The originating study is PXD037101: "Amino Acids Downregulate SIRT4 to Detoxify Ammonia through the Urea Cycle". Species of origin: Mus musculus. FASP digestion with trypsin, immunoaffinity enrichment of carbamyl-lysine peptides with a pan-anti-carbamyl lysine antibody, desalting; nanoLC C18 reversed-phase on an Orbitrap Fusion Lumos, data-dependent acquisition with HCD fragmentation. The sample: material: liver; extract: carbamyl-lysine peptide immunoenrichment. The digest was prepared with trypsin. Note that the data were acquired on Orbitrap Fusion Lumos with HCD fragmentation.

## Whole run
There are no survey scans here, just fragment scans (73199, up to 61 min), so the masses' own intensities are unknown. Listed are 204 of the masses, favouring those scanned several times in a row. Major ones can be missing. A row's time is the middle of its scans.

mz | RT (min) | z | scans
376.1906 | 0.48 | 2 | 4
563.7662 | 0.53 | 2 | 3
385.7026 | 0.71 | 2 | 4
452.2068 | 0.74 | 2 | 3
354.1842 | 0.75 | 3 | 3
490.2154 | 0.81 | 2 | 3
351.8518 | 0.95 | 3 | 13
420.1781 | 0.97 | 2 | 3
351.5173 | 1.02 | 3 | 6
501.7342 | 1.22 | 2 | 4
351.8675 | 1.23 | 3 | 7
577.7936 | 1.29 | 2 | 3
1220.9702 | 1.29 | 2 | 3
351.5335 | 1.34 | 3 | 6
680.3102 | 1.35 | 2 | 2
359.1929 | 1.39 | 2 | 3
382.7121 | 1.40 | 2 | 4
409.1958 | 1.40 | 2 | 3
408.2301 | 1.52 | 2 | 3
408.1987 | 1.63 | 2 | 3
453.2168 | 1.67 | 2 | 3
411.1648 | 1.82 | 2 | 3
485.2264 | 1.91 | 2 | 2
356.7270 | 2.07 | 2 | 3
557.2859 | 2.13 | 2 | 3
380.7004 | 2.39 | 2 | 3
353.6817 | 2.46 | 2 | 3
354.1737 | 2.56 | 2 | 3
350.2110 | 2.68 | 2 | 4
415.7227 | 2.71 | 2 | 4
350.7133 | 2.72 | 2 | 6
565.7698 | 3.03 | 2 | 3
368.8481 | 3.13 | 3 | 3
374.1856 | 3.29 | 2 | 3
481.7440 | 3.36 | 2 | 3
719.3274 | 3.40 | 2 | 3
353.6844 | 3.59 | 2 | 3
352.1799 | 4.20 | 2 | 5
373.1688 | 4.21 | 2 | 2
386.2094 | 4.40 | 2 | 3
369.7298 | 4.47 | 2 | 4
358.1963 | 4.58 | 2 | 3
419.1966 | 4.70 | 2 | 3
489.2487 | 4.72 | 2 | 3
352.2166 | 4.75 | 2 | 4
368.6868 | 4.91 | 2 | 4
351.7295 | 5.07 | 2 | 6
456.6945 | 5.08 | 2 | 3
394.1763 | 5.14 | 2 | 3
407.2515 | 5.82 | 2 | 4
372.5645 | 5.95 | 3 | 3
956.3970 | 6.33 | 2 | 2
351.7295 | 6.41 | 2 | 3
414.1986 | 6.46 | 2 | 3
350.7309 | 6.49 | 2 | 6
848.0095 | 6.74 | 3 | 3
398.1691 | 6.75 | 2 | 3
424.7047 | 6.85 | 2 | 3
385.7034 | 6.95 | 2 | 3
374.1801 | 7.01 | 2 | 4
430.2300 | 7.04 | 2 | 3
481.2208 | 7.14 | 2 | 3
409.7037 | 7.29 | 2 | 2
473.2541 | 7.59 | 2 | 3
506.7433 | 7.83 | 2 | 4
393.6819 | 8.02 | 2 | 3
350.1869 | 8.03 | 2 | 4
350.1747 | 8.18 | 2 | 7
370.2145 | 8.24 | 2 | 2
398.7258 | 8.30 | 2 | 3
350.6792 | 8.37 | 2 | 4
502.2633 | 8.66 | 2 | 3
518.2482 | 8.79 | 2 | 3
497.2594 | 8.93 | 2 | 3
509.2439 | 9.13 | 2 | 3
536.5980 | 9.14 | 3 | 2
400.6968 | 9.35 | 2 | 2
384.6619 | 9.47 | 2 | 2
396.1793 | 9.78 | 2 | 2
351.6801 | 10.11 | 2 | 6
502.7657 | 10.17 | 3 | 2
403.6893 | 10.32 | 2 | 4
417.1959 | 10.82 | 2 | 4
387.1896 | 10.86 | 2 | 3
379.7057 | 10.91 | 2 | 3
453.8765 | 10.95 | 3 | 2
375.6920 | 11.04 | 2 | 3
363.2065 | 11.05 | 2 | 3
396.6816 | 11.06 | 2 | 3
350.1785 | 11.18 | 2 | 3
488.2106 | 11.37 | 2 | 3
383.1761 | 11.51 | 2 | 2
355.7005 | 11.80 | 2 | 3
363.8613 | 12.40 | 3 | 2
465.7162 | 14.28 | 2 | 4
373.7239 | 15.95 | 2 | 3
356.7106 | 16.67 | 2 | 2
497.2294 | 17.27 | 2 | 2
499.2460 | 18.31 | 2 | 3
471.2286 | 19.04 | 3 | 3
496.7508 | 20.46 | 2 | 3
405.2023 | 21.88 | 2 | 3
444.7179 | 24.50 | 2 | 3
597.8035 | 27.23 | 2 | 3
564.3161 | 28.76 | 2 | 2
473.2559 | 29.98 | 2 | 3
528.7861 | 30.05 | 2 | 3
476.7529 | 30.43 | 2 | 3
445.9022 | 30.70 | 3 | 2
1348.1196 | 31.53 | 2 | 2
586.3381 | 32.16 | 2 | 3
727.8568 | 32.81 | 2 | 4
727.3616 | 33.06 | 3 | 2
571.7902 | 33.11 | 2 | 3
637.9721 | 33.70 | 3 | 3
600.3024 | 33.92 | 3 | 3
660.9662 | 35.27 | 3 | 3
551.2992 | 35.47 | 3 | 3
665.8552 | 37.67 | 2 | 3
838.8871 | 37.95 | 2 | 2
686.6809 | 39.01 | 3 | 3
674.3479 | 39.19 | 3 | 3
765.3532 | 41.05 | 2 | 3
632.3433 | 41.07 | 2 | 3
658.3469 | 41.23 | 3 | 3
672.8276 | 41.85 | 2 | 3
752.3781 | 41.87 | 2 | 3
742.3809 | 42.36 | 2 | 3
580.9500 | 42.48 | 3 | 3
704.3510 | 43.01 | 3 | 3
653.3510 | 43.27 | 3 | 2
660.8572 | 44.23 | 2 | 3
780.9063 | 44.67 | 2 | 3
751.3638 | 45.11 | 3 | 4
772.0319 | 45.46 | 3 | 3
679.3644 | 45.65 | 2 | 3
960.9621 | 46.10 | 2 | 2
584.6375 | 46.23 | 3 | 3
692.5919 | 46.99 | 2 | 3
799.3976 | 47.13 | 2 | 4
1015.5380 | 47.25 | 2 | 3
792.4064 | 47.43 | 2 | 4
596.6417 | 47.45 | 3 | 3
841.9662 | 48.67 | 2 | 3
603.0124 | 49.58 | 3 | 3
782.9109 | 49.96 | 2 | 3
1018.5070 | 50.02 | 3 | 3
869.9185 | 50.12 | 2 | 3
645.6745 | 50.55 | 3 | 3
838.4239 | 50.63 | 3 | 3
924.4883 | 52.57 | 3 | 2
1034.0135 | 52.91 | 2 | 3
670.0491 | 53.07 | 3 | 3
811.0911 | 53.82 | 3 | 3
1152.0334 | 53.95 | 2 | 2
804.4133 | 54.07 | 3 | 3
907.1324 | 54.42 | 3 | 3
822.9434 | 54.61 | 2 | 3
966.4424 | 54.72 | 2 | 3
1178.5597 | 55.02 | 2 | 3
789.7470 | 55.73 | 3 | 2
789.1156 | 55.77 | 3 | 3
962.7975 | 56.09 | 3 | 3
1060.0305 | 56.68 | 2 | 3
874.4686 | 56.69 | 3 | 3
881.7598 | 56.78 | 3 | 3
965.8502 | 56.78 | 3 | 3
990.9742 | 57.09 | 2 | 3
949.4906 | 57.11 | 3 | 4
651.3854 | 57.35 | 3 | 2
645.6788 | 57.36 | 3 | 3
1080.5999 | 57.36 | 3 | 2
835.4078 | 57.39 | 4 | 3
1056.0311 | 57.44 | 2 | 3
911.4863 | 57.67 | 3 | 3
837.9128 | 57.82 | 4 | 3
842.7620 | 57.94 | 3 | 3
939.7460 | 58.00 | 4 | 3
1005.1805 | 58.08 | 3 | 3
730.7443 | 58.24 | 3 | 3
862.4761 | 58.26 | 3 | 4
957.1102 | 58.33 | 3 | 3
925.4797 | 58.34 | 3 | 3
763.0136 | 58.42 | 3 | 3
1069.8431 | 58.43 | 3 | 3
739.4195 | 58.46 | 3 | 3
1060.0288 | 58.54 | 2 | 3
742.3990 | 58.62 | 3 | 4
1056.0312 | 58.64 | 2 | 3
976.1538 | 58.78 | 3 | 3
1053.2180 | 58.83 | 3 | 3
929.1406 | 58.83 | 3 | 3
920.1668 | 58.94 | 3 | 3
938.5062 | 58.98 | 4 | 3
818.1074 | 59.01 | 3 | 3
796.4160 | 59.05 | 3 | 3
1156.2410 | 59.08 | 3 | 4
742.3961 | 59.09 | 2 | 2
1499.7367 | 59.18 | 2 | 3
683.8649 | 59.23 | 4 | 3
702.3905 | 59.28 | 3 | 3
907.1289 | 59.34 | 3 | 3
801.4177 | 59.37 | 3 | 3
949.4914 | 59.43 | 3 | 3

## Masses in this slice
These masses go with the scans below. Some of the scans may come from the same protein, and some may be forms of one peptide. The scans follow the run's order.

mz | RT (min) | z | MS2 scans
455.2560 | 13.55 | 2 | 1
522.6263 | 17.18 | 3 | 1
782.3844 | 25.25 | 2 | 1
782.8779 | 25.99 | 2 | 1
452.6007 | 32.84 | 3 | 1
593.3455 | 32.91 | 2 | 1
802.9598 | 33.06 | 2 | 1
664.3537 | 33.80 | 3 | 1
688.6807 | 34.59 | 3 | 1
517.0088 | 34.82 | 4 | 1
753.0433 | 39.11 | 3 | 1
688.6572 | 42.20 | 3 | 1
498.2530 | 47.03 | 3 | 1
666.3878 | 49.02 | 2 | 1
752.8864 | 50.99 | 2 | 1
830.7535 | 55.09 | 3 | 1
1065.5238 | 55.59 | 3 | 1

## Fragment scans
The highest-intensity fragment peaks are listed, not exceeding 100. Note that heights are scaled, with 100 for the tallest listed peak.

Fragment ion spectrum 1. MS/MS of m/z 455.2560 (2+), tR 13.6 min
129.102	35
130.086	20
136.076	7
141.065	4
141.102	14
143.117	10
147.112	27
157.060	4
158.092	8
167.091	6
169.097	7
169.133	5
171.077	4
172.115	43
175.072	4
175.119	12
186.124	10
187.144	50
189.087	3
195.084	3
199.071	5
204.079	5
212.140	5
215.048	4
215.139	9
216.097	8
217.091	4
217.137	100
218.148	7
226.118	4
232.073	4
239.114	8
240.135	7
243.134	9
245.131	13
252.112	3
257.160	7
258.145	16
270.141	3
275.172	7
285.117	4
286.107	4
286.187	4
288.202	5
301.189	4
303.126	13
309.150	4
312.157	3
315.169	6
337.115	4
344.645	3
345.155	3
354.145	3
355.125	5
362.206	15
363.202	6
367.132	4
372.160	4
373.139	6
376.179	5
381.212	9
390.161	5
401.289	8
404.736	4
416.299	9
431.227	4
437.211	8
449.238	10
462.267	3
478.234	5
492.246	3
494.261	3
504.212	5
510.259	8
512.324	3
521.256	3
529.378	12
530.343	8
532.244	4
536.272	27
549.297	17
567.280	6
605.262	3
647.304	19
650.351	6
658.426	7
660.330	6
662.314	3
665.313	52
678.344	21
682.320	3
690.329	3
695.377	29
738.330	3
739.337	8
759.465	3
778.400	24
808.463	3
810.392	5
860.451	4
Candidates:
1. TIK[+57.0215]EYAK - moderate, 75%
Protein: Glycogen phosphorylase, liver form (Pygl, Q9ET01), if the peptide is right
Ions assigned:
y1: 147.112
y2: 218.148
y3: 381.212
y4: 510.259
y5: 695.377
y6: 808.463
y6++: 404.736
b2: 215.139
y1-H2O: 129.102
y1-NH3: 130.086
y3-H2O: 363.202
y4-H2O: 492.246
y5-NH3: 678.344
a2: 187.144
internal K[+57.0215]EY: 478.234
immonium Y: 136.076

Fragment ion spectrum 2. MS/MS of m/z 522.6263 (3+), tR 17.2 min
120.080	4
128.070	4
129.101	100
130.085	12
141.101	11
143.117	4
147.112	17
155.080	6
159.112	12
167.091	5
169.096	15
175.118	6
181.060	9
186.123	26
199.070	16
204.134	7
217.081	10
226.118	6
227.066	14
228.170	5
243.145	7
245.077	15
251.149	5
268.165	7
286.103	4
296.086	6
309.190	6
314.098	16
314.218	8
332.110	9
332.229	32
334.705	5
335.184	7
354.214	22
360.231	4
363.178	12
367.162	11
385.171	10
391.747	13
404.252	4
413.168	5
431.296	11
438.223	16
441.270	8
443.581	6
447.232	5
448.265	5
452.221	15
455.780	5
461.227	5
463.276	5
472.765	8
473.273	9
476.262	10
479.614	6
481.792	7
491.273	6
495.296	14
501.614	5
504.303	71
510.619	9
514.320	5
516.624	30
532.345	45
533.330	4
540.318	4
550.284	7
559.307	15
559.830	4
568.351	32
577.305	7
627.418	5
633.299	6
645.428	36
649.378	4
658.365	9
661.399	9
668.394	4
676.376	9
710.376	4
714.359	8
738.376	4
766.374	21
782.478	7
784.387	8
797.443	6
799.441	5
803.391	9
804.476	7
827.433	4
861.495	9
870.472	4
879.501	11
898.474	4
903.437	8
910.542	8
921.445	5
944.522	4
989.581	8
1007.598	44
Candidates: none found

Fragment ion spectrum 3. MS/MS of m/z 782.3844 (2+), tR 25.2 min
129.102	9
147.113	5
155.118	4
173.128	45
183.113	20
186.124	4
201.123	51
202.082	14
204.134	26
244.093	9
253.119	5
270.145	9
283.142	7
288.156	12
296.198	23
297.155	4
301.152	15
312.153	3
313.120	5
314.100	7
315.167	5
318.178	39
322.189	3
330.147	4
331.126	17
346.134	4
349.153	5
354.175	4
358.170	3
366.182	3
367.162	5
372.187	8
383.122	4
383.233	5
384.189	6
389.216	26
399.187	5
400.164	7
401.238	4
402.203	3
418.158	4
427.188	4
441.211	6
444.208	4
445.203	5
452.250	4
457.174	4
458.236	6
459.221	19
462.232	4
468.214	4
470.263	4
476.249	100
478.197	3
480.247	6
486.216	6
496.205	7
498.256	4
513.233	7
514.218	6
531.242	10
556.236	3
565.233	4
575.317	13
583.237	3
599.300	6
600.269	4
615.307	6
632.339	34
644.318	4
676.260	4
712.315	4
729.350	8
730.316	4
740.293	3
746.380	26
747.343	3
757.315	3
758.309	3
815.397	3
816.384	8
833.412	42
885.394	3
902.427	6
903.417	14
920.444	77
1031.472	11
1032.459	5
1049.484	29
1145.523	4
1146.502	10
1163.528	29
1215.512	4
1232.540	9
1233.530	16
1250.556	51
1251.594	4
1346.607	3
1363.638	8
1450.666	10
Candidates:
1. ISLSNESSNGVSANGK - very strong, 99%
Protein: Glycogen phosphorylase, liver form (Pygl, Q9ET01)
Ions assigned:
y1: 147.113
y2: 204.134
y3: 318.178
y4: 389.216
y5: 476.249
y6: 575.317
y7: 632.339
y8: 746.380
y9: 833.412
y10: 920.444
y11: 1049.484
y12: 1163.528
y13: 1250.556
y14: 1363.638
y15: 1450.666
b2: 201.123
b4: 401.238
b6: 644.318
y1-H2O: 129.102
y2-H2O: 186.124
y3-NH3: 301.152
y4-NH3: 372.187
y5-H2O: 458.236
y5-NH3: 459.221
y7-NH3: 615.307
y8-NH3: 729.350
y9-H2O: 815.397
y9-NH3: 816.384
y10-H2O: 902.427
y10-NH3: 903.417
y11-H2O: 1031.472
y11-NH3: 1032.459
y12-H2O: 1145.523
y12-NH3: 1146.502
y13-H2O: 1232.540
y13-NH3: 1233.530
y14-NH3: 1346.607
b2-H2O: 183.113
b3-H2O: 296.198
b4-H2O: 383.233
b5-NH3: 498.256
a2: 173.128
internal SN: 202.082
internal NE: 244.093
internal SLS-H2O: 270.145
internal SLS: 288.156
internal LSN-H2O: 297.155
internal LSN: 315.167
internal SNE: 331.126
internal SSNG: 346.134
internal SNGV: 358.170
internal SNES: 418.158
internal LSNE: 444.208

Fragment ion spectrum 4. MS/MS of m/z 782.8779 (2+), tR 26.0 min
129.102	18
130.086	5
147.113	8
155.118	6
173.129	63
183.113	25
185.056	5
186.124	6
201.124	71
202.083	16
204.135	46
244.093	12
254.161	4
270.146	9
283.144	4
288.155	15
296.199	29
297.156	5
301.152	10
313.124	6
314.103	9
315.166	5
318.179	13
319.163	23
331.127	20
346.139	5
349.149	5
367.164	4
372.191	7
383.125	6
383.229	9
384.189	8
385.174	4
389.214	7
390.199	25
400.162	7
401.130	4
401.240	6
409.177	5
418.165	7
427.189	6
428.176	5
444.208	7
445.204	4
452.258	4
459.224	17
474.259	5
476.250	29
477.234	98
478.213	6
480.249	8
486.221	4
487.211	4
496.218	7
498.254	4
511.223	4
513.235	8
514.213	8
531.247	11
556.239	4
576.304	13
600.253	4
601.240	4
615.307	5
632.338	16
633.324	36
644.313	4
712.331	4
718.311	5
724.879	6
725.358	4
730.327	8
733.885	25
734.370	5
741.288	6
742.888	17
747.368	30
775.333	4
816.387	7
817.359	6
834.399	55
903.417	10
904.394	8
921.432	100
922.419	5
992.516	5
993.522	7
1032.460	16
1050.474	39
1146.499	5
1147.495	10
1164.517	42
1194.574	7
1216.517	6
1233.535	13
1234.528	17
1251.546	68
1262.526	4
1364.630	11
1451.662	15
Relative to scan 3, this peptide measures about 0.99 Da heavier. Shared peaks include scan 3's b2, b4, y1 and y2. Shifted by that mass: scan 3's y3 to 319.163, y4 to 390.199, y5 to 477.234, y6 to 576.304, y7 to 633.324.
Candidates:
1. ISLSNESSNGVSAN[+0.9840]GK - strong, 95%
Protein: Glycogen phosphorylase, liver form (Pygl, Q9ET01)
Ions assigned:
y1: 147.113
y2: 204.135
y3: 319.163
y4: 390.199
y5: 477.234
y6: 576.304
y7: 633.324
y8: 747.368
y9: 834.399
y10: 921.432
y11: 1050.474
y12: 1164.517
y13: 1251.546
y14: 1364.630
y15: 1451.662
b2: 201.124
b4: 401.240
y1-H2O: 129.102
y1-NH3: 130.086
y2-H2O: 186.124
y3-H2O: 301.152
y4-H2O: 372.191
y5-H2O: 459.224
y7-H2O: 615.307
y9-H2O: 816.387
y10-H2O: 903.417
y10-NH3: 904.394
y11-H2O: 1032.460
y12-H2O: 1146.499
y12-NH3: 1147.495
y13-H2O: 1233.535
y13-NH3: 1234.528
b2-H2O: 183.113
b3-H2O: 296.199
b4-H2O: 383.229
b5-NH3: 498.254
a2: 173.129
internal SN: 202.083
internal NE: 244.093
internal SLS-H2O: 270.146
internal SLS: 288.155
internal LSN-H2O: 297.156
internal LSN: 315.166
internal SNE: 331.127
internal SSNG: 346.139
internal LSNE: 444.208

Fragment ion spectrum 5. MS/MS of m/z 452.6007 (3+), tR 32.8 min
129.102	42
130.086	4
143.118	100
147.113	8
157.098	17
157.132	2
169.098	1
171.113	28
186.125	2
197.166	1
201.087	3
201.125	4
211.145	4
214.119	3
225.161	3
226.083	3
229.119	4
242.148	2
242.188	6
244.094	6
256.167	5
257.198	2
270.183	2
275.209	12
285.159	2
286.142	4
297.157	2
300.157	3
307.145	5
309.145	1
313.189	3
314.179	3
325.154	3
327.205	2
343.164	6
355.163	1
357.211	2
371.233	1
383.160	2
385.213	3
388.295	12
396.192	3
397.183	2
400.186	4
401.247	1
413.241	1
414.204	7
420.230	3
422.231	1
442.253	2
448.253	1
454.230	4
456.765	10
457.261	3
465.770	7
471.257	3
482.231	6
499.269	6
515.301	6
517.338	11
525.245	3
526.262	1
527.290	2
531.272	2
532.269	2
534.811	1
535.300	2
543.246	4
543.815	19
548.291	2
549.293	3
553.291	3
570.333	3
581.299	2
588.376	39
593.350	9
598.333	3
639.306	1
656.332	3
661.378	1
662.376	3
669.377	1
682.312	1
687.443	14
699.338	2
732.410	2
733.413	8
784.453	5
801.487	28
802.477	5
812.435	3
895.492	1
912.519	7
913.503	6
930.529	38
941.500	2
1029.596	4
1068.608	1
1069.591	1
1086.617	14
Candidates:
1. GIVGVENVAELKK - very strong, 99%
Protein: Glycogen phosphorylase, liver form (Pygl, Q9ET01)
Ions assigned:
y1: 147.113
y2: 275.209
y3: 388.295
y4: 517.338
y5: 588.376
y6: 687.443
y7: 801.487
y7++: 401.247
y8: 930.529
y8++: 465.770
y9: 1029.596
y9++: 515.301
y10: 1086.617
y10++: 543.815
y11++: 593.350
b2: 171.113
b3: 270.183
b4: 327.205
y1-H2O: 129.102
y1-NH3: 130.086
y2-H2O: 257.198
y7-NH3: 784.453
y8-H2O: 912.519
y8-NH3: 913.503
y8-H2O++: 456.765
y8-NH3++: 457.261
y10-H2O: 1068.608
y10-NH3: 1069.591
y10-H2O++: 534.811
y10-NH3++: 535.300
a2: 143.118
a3: 242.188
internal VG: 157.098
internal NV-CO: 186.125
internal AE: 201.087
internal VE-CO: 201.125
internal NV: 214.119
internal EN-H2O: 226.083
internal VE: 229.119
internal EN: 244.094
internal VGV: 256.167
internal NVA: 285.159
internal GVE: 286.142
internal VAE: 300.157
internal VEN-H2O: 325.154
internal VEN: 343.164
internal ELK: 371.233
internal VGVE: 385.213
internal GVEN: 400.186
internal VAEL: 413.241

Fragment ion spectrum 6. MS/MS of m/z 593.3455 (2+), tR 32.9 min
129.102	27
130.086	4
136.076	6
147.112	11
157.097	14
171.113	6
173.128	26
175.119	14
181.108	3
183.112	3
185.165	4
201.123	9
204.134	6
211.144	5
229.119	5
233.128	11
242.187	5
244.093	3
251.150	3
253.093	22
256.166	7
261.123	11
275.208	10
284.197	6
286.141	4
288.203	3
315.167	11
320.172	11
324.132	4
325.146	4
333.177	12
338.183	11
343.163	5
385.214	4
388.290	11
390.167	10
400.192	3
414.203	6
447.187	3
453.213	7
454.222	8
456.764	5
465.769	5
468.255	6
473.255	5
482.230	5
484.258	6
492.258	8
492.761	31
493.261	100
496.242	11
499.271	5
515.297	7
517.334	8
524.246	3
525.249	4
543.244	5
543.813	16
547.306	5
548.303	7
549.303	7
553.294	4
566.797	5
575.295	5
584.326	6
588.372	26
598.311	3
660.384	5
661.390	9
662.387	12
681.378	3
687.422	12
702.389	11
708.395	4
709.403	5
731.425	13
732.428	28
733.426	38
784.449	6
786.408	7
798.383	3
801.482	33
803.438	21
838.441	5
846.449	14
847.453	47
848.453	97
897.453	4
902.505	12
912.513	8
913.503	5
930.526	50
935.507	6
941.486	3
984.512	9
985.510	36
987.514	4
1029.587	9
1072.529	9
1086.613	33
Compared with scan 5, this peptide measures about 170.10 Da lighter. Shared peaks include that scan's y5, y7, y8, y8++, y9, y9++, y10 and y10++. Shifted by that mass: scan 5's b4 to 157.097 (b2 here).
Candidates:
1. VGVENVAELKK - very strong, 99%
Protein: Glycogen phosphorylase, liver form (Pygl, Q9ET01)
Ions assigned:
y1: 147.112
y2: 275.208
y3: 388.290
y4: 517.334
y5: 588.372
y7: 801.482
y8: 930.526
y8++: 465.769
y9: 1029.587
y9++: 515.297
y10: 1086.613
y10++: 543.813
b2: 157.097
b3: 256.166
b4: 385.214
b6: 598.311
y1-NH3: 130.086
y7-NH3: 784.449
y8-H2O: 912.513
y8-NH3: 913.503
y8-H2O++: 456.764
b5-NH3: 482.230
a2: 129.102
internal GVE: 286.141
internal VEN: 343.163

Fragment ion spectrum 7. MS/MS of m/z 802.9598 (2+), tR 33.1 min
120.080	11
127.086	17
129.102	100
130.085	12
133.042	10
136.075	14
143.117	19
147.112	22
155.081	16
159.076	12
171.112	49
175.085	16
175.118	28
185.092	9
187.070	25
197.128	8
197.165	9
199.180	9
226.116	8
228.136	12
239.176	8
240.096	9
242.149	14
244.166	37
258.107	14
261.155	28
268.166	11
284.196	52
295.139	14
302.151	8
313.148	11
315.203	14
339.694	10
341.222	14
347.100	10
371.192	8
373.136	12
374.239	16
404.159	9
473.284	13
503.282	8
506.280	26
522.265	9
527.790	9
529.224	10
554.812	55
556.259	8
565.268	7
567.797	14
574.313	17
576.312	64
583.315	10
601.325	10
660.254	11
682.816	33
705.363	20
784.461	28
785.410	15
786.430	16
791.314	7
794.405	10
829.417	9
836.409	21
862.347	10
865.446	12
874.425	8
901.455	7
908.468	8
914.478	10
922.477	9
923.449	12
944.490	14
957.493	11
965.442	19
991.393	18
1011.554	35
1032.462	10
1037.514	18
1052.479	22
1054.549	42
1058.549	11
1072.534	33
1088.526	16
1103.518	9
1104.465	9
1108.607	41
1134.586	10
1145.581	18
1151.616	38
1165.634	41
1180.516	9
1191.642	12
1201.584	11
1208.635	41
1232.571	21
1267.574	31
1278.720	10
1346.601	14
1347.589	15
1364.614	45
Candidates:
1. AVLLGPPGAGK[+43.0058]GTQAPK - strong, 90%
Protein: Adenylate kinase 2, mitochondrial (Ak2, Q9WTP6)
Ions assigned:
y1: 147.112
y2: 244.166
y3: 315.203
y6: 601.325
y11: 1054.549
y11++: 527.790
y12: 1151.616
y12++: 576.312
y13: 1208.635
b2: 171.112
b3: 284.196
y1-H2O: 129.102
y1-NH3: 130.085
y6-H2O: 583.315
y12-NH3: 1134.586
y12-NH3++: 567.797
a2: 143.117
internal LGP: 268.166

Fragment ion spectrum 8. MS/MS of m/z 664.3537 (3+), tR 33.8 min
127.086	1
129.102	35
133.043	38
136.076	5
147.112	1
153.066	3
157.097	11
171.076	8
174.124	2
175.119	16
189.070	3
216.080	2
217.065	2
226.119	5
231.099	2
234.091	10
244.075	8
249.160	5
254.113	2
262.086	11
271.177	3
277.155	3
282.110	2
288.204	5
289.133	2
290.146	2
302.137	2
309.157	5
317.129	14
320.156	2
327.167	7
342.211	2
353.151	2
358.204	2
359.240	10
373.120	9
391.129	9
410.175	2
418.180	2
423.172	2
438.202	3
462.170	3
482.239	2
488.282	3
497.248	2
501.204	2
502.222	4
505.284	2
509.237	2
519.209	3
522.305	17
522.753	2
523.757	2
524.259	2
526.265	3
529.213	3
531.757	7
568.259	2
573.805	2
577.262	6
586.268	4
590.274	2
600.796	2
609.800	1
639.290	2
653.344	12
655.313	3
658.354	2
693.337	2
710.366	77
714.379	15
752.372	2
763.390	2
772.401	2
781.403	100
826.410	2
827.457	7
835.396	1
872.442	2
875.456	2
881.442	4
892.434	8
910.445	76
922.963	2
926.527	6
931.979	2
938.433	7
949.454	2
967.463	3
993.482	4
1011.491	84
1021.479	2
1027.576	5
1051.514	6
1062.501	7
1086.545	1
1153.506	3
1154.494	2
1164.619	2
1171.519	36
Candidates:
1. KTFAYTNHTVLPEALER selected as M+1 - moderate, 65%
Protein: Glycogen phosphorylase, liver form (Pygl, Q9ET01), if the peptide is right
Ions assigned:
y1: 175.119
y4: 488.282
y6: 714.379
y7: 827.457
y8: 926.527
y9: 1027.576
y10: 1164.619
b7: 826.410
b8++: 482.239
y9-H2O++: 505.284
y13-NH3++: 763.390
y15-NH3++: 872.442
y16-NH3++: 922.963
b9-H2O++: 523.757
immonium Y: 136.076
b9-H2O++ iso1: 524.259

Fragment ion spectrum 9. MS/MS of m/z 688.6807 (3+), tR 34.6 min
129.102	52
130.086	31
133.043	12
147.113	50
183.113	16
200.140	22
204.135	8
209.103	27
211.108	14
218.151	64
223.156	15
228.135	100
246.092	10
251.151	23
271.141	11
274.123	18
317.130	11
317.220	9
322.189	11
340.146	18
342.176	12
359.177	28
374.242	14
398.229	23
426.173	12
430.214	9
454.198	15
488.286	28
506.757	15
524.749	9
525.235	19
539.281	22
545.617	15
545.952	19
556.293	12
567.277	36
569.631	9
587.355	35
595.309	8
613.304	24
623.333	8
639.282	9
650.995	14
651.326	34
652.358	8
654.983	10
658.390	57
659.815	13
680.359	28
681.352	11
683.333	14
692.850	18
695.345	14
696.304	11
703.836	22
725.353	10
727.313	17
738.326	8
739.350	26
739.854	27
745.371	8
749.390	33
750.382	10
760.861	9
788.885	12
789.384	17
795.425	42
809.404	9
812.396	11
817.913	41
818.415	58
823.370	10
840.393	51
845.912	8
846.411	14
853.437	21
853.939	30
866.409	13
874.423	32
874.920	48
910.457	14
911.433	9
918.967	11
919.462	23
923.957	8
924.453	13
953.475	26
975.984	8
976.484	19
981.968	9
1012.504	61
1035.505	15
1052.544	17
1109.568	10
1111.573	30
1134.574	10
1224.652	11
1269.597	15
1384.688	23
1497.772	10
Candidates:
1. INMAHLC[+57.0215]IVGC[+57.0215]HAVNGVAK - very strong, 99%
Protein: Glycogen phosphorylase, liver form (Pygl, Q9ET01)
Ions assigned:
y1: 147.113
y2: 218.151
y3: 317.220
y4: 374.242
y5: 488.286
y6: 587.355
y7: 658.390
y8++: 398.229
y10: 1012.504
y10++: 506.757
y11: 1111.573
y11++: 556.293
y12: 1224.652
y13: 1384.688
y13++: 692.850
y14: 1497.772
y14++: 749.390
y15++: 817.913
y16++: 853.437
y17++: 918.967
y18++: 975.984
y18+++: 650.995
b2: 228.135
b3: 359.177
b4: 430.214
b5: 567.277
b6: 680.359
b7: 840.393
b8: 953.475
b9: 1052.544
b10: 1109.568
b11: 1269.597
b12++: 703.836
b13++: 739.350
b14++: 788.885
b15++: 845.912
b16++: 874.423
b17++: 923.957
y1-H2O: 129.102
y1-NH3: 130.086
y15-NH3++: 809.404
y17-NH3++: 910.457
b2-NH3: 211.108
b7-NH3: 823.370
b9-NH3: 1035.505
a2: 200.140
a5: 539.281
a7: 812.396
internal AH: 209.103
internal HL-CO: 223.156
internal NM: 246.092
internal HL: 251.151
internal VNG: 271.141
internal LC[+57.0215]: 274.123
internal NMA: 317.130
internal AHL: 322.189
internal MAH: 340.146
immonium C(cam): 133.043
b13++ iso1: 739.854
b14++ iso1: 789.384
y15++ iso1: 818.415
b15++ iso1: 846.411
y16++ iso1: 853.939
b16++ iso1: 874.920
y17++ iso1: 919.462
b17++ iso1: 924.453

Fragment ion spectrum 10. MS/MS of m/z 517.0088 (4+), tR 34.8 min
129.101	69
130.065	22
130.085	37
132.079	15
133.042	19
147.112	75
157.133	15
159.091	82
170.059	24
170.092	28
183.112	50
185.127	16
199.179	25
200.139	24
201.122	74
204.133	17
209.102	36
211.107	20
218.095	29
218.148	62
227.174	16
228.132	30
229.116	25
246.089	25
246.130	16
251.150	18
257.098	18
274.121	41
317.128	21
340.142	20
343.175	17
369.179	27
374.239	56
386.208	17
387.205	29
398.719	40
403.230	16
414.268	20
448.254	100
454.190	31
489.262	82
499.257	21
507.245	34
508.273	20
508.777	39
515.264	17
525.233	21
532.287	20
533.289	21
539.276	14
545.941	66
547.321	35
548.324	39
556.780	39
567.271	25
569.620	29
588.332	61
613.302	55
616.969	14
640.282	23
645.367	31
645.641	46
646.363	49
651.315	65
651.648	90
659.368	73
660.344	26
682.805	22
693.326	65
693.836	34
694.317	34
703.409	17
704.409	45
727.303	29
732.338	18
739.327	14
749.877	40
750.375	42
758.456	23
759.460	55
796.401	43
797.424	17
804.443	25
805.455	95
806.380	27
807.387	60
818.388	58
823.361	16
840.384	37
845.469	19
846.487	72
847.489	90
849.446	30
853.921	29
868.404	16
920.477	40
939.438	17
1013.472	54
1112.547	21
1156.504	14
Relative to scan 9, this peptide measures about 0.99 Da heavier. Shared peaks include scan 9's b2, b5, b7, y1, y2 and y4. Shifted by that mass, divided by the ion's charge: that scan's y5 to 489.262, y6 to 588.332, y7 to 659.368, y8++ to 398.719, y10 to 1013.472.
Candidates:
1. INMAHLC[+57.0215]IVGC[+57.0215]HAVN[+0.9840]GVAK - very strong, 99%
Protein: Glycogen phosphorylase, liver form (Pygl, Q9ET01)
Ions assigned:
y1: 147.112
y2: 218.148
y4: 374.239
y5: 489.262
y6: 588.332
y7: 659.368
y8++: 398.719
y10: 1013.472
y10++: 507.245
y11: 1112.547
y11++: 556.780
y13++: 693.326
y14++: 749.877
y15+++: 545.941
y16++: 853.921
y16+++: 569.620
y17+++: 613.302
y18+++: 651.315
b2: 228.132
b5: 567.271
b7: 840.384
y1-H2O: 129.101
y1-NH3: 130.085
y2-NH3: 201.122
y9-NH3: 939.438
b2-NH3: 211.107
b7-NH3: 823.361
a2: 200.139
a5: 539.276
internal NMA: 317.128
internal MAH: 340.142
internal LC[+57.0215]I: 387.205
immonium C(cam): 133.042
y18+++ iso1: 651.648
y14++ iso1: 750.375

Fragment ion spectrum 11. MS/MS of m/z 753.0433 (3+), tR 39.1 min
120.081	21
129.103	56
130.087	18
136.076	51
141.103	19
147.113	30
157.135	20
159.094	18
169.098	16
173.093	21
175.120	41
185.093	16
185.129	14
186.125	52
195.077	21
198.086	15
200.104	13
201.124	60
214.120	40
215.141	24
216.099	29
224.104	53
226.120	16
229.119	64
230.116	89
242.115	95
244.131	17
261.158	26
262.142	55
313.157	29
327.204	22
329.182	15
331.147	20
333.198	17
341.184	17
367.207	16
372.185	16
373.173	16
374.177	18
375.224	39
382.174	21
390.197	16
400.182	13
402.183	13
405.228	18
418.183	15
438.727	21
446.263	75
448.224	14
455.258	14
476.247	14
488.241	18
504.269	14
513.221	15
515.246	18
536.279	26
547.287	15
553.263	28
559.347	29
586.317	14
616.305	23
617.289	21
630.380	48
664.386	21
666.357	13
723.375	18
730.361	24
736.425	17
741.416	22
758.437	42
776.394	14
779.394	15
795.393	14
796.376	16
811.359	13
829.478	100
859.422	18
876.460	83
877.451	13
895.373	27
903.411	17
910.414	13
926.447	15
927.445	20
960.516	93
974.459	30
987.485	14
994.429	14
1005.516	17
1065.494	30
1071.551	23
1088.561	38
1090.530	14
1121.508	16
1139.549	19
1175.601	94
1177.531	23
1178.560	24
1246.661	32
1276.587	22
Candidates:
1. TQVFK[+57.0215]DFSELEPDKFQNK - moderate, 70%
Protein: Glycogen phosphorylase, liver form (Pygl, Q9ET01), if the peptide is right
Ions assigned:
y1: 147.113
y2: 261.158
y4: 536.279
y5: 664.386
y6: 779.394
y7: 876.460
y7++: 438.727
y8: 1005.516
b2: 230.116
b3: 329.182
b4: 476.247
b6: 776.394
b9: 1139.549
y1-H2O: 129.103
y1-NH3: 130.087
y2-NH3: 244.131
y3-NH3: 372.185
y7-NH3: 859.422
y8-H2O: 987.485
b9-H2O: 1121.508
b15-NH3++: 926.447
immonium F: 120.081

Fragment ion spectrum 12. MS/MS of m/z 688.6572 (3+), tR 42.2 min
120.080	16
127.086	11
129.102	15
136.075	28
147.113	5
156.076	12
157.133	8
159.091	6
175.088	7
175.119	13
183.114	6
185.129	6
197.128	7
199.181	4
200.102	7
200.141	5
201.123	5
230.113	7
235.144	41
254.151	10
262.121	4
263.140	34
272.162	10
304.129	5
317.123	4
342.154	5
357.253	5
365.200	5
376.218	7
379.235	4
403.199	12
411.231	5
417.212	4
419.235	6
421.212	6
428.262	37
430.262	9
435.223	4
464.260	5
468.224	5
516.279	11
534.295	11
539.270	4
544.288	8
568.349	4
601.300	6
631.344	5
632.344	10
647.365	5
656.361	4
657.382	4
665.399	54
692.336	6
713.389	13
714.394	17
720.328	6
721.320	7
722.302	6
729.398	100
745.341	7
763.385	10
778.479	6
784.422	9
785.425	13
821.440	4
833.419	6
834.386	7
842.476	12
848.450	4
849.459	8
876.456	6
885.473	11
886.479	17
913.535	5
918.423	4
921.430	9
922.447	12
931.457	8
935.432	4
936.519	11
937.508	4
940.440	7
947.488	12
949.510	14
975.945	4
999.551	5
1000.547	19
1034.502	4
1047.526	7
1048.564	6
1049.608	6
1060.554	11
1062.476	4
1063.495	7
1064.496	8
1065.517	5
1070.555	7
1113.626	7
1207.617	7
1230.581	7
Candidates:
1. LAENFC[+57.0215]VC[+57.0215]H[+57.0215]LATGDMLR - weak, 40%
Protein: Adenylate kinase 2, mitochondrial (Ak2, Q9WTP6), if the peptide is right
Ions assigned:
y1: 175.119
y3: 419.235
y6: 692.336
y7: 763.385
y8: 876.456
y9: 1070.555
y10: 1230.581
y12++: 745.341
y16++: 975.945
b2: 185.129
b7: 834.386
a2: 157.133
immonium F: 120.080

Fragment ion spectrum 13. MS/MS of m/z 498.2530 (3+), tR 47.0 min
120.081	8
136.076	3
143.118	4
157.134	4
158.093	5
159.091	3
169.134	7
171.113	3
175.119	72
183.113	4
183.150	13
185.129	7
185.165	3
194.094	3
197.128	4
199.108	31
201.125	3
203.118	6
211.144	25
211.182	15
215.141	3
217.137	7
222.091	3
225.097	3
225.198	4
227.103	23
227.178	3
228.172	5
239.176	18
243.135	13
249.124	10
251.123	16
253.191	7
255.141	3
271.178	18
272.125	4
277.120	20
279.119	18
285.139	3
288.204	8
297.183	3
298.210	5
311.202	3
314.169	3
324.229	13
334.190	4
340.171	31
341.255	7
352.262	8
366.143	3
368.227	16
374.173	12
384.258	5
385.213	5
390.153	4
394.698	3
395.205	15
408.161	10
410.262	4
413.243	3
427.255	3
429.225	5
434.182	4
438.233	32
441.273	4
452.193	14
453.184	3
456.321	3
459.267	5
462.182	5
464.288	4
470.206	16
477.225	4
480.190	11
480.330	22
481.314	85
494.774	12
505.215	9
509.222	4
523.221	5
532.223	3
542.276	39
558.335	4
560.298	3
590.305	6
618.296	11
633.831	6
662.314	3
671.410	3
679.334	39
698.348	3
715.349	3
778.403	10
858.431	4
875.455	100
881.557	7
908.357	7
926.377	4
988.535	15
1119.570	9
Candidates:
1. PEFMLPVHFYGR - very strong, 99%
Protein: Glycogen phosphorylase, liver form (Pygl, Q9ET01)
Ions assigned:
y1: 175.119
y3: 395.205
y4: 542.276
y5: 679.334
y5++: 340.171
y6: 778.403
y7: 875.455
y7++: 438.233
y8: 988.535
y8++: 494.774
y9: 1119.570
y9++: 560.298
y10++: 633.831
y11++: 698.348
b2: 227.103
b3: 374.173
b4: 505.215
b5: 618.296
b6: 715.349
y1-NH3: 158.093
y5-NH3: 662.314
y7-NH3: 858.431
a2: 199.108
a5: 590.305
internal PV-CO: 169.134
internal LP-CO: 183.150
internal PV: 197.128
internal LP: 211.144
internal EF-CO: 249.124
internal FM-CO: 251.123
internal EF: 277.120
internal FM: 279.119
internal PVH: 334.190
internal EFM-H2O: 390.153
internal EFM: 408.161
immonium F: 120.081
immonium Y: 136.076

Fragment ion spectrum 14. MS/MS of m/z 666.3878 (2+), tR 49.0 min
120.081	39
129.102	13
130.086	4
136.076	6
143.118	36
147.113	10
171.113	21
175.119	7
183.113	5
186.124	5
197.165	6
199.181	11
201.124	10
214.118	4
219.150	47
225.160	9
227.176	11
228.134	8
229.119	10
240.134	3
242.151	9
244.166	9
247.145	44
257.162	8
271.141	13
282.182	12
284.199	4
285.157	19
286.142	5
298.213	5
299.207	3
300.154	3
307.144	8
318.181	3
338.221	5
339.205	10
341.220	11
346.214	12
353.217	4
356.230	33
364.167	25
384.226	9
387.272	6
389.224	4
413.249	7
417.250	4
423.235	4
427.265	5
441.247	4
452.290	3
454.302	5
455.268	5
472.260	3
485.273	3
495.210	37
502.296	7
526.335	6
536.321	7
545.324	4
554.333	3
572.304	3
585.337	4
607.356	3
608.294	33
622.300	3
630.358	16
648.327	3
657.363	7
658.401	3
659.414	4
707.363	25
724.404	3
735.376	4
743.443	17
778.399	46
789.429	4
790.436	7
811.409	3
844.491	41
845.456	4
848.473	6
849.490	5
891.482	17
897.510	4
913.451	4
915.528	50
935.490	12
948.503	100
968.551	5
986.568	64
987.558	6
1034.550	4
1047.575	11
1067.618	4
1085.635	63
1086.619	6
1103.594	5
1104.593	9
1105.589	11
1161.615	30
Candidates:
1. FVVAATLQDVIR - very strong, 99%
Protein: Glycogen phosphorylase, liver form (Pygl, Q9ET01)
Ions assigned:
y1: 175.119
y3: 387.272
y4: 502.296
y5: 630.358
y6: 743.443
y7: 844.491
y8: 915.528
y9: 986.568
y10: 1085.635
b2: 247.145
b3: 346.214
b4: 417.250
y4-NH3: 485.273
y8-H2O: 897.510
y9-H2O: 968.551
y10-H2O: 1067.618
a2: 219.150
internal VAA: 242.151
internal VVAA: 341.220
immonium F: 120.081

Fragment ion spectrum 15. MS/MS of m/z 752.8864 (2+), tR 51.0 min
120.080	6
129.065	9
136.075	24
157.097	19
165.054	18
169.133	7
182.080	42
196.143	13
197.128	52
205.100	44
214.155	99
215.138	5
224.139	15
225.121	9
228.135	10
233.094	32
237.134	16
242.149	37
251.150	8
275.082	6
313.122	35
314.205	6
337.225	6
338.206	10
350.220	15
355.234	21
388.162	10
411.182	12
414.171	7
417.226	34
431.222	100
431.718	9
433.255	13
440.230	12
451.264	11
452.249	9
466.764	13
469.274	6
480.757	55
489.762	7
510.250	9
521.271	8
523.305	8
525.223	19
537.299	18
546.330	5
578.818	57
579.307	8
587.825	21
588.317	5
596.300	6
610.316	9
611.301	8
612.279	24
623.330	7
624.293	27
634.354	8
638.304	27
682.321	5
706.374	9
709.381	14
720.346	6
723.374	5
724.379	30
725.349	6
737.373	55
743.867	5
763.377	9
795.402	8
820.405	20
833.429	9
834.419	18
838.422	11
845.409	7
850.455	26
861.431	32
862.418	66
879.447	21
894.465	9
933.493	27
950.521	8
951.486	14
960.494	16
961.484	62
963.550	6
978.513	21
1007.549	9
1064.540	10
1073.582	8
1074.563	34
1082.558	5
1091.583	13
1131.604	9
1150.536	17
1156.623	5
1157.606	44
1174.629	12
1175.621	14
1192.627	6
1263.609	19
Candidates:
1. QLLNC[+57.0215]LHVITMY - very strong, 99%
Protein: Glycogen phosphorylase, liver form (Pygl, Q9ET01)
Ions assigned:
y1: 182.080
y2: 313.122
y3: 414.171
y6: 763.377
y9: 1150.536
y10: 1263.609
b2: 242.149
b3: 355.234
b4: 469.274
b7: 879.447
b7++: 440.230
b8: 978.513
b8++: 489.762
b9: 1091.583
b2-H2O: 224.139
b2-NH3: 225.121
b3-H2O: 337.225
b3-NH3: 338.206
b4-H2O: 451.264
b4-NH3: 452.249
b5-H2O: 611.301
b5-NH3: 612.279
b6-H2O: 724.379
b7-H2O: 861.431
b7-NH3: 862.418
b7-H2O++: 431.222
b7-NH3++: 431.718
b8-H2O: 960.494
b8-NH3: 961.484
b8-H2O++: 480.757
b9-H2O: 1073.582
b9-NH3: 1074.563
b9-H2O++: 537.299
b10-H2O: 1174.629
b10-NH3: 1175.621
b10-H2O++: 587.825
b10-NH3++: 588.317
a2: 214.155
a8: 950.521
p-H2O++: 743.867
internal IT-H2O: 197.128
internal TM-CO: 205.100
internal IT: 215.138
internal LN: 228.135
internal TM: 233.094
internal HV: 237.134
internal LH: 251.150
internal NC[+57.0215]: 275.082
internal VIT: 314.205
internal LHV: 350.220
internal LNC[+57.0215]: 388.162
internal C[+57.0215]LH: 411.182
internal C[+57.0215]LHV: 510.250
internal NC[+57.0215]LH: 525.223
immonium Y: 136.075

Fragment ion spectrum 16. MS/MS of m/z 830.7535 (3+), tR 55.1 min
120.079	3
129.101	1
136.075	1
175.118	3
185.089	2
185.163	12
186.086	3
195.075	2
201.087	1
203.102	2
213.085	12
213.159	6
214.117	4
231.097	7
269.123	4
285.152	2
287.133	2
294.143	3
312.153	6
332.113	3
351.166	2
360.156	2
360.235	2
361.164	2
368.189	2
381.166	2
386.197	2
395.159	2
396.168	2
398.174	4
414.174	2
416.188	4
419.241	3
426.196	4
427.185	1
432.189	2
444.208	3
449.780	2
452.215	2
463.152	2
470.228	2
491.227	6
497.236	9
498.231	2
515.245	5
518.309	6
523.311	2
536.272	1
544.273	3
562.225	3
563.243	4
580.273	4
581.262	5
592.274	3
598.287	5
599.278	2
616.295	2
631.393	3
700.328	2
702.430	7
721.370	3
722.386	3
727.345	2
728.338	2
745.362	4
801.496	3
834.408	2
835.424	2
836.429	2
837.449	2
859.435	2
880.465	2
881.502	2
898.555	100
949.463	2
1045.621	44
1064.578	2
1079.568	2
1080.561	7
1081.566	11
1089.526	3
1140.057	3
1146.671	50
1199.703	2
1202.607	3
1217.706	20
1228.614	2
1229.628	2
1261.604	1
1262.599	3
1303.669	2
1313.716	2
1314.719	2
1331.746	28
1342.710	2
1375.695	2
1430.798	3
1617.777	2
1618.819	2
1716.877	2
Candidates:
1. LVSDEMVVELIEK[+57.0215]NLETPSC[+57.0215]K - weak, 40%
Protein: Adenylate kinase 2, mitochondrial (Ak2, Q9WTP6), if the peptide is right
Ions assigned:
y4: 491.227
y5: 592.274
y6++: 361.164
y7: 834.408
y10: 1262.599
y11: 1375.695
y14: 1716.877
b2: 213.159
y1-H2O: 129.101
a2: 185.163

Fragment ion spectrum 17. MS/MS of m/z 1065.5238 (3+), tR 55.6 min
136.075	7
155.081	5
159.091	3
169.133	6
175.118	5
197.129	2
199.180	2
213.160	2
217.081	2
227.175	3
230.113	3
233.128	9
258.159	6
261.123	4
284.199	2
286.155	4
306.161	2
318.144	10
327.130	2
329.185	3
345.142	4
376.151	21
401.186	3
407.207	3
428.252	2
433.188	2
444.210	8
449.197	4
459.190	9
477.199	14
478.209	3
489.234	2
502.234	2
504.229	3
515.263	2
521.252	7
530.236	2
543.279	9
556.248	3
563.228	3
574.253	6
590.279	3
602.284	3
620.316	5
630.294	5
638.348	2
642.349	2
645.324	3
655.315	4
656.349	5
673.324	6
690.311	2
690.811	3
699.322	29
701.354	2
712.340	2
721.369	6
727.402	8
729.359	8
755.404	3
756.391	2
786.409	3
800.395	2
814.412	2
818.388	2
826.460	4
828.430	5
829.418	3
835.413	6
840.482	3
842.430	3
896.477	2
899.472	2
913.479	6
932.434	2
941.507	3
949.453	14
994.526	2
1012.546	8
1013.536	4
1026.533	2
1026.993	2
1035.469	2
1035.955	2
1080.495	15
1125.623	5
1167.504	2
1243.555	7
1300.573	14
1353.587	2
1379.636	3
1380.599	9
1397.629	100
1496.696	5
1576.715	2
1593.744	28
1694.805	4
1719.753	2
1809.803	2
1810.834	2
Candidates:
1. WVDTQVVLALPYDTPVPGYMNNTVNTMR - very strong, 99%
Protein: Glycogen phosphorylase, liver form (Pygl, Q9ET01)
Ions assigned:
y1: 175.118
y2: 306.161
y3: 407.207
y4: 521.252
y5: 620.316
y6: 721.369
y7: 835.413
y8: 949.453
y9: 1080.495
y10: 1243.555
y11: 1300.573
y12: 1397.629
y12++: 699.322
y13: 1496.696
y14: 1593.744
y15: 1694.805
y16: 1809.803
y18++: 1035.469
b2: 286.155
b3: 401.186
b4: 502.234
b5: 630.294
b6: 729.359
b7: 828.430
b8: 941.507
b9: 1012.546
b10: 1125.623
y4-NH3: 504.229
y7-NH3: 818.388
y8-NH3: 932.434
y12-H2O: 1379.636
y12-NH3: 1380.599
y12-H2O++: 690.311
y12-NH3++: 690.811
y14-NH3: 1576.715
b6-NH3: 712.340
b9-H2O: 994.526
a2: 258.159
internal PG: 155.081
internal PV-CO: 169.133
internal PV: 197.129
internal VL: 213.160
internal DT: 217.081
internal TQ: 230.113
internal PY-CO: 233.128
internal PY: 261.123
internal VLA: 284.199
internal PGY: 318.144
internal DTQ-H2O: 327.130
internal DTQ: 345.142
internal PYD: 376.151
internal TQVV: 428.252
internal VDTQ: 444.210
internal PYDT: 477.199
internal LPYD: 489.234
internal PGYMN: 563.228
internal PYDTP: 574.253
internal PYDTPV: 673.324
immonium Y: 136.075
immonium W: 159.091

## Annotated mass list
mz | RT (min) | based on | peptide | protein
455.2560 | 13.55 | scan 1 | TIK[+57.0215]EYAK (uncertain) | Pygl, if the peptide is right
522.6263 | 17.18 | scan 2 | unknown | -
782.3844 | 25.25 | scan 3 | ISLSNESSNGVSANGK | Pygl
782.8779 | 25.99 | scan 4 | ISLSNESSNGVSAN[+0.9840]GK | Pygl
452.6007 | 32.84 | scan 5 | GIVGVENVAELKK | Pygl
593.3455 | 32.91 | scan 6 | VGVENVAELKK | Pygl
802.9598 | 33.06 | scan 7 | AVLLGPPGAGK[+43.0058]GTQAPK | Ak2
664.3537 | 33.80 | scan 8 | KTFAYTNHTVLPEALER selected as M+1 (uncertain) | Pygl, if the peptide is right
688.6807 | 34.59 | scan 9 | INMAHLC[+57.0215]IVGC[+57.0215]HAVNGVAK | Pygl
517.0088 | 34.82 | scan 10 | INMAHLC[+57.0215]IVGC[+57.0215]HAVN[+0.9840]GVAK | Pygl
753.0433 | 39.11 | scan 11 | TQVFK[+57.0215]DFSELEPDKFQNK (uncertain) | Pygl, if the peptide is right
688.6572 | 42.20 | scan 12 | LAENFC[+57.0215]VC[+57.0215]H[+57.0215]LATGDMLR (only a guess) | Ak2, if the peptide is right
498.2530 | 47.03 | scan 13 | PEFMLPVHFYGR | Pygl
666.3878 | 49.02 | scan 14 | FVVAATLQDVIR | Pygl
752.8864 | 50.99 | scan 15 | QLLNC[+57.0215]LHVITMY | Pygl
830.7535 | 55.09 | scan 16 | LVSDEMVVELIEK[+57.0215]NLETPSC[+57.0215]K (only a guess) | Ak2, if the peptide is right
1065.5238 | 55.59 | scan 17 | WVDTQVVLALPYDTPVPGYMNNTVNTMR | Pygl

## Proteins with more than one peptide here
- Scans 3, 4, 5, 6, 9, 10, 13, 14, 15 and 17: 8 peptides of Glycogen phosphorylase, liver form (Pygl, Q9ET01). These scans cover residues 18-30, 195-206, 216-243, 299-310, 440-458, 577-588 and 835-850 of its 850 residues. Scans 1, 8 and 11 may belong here too.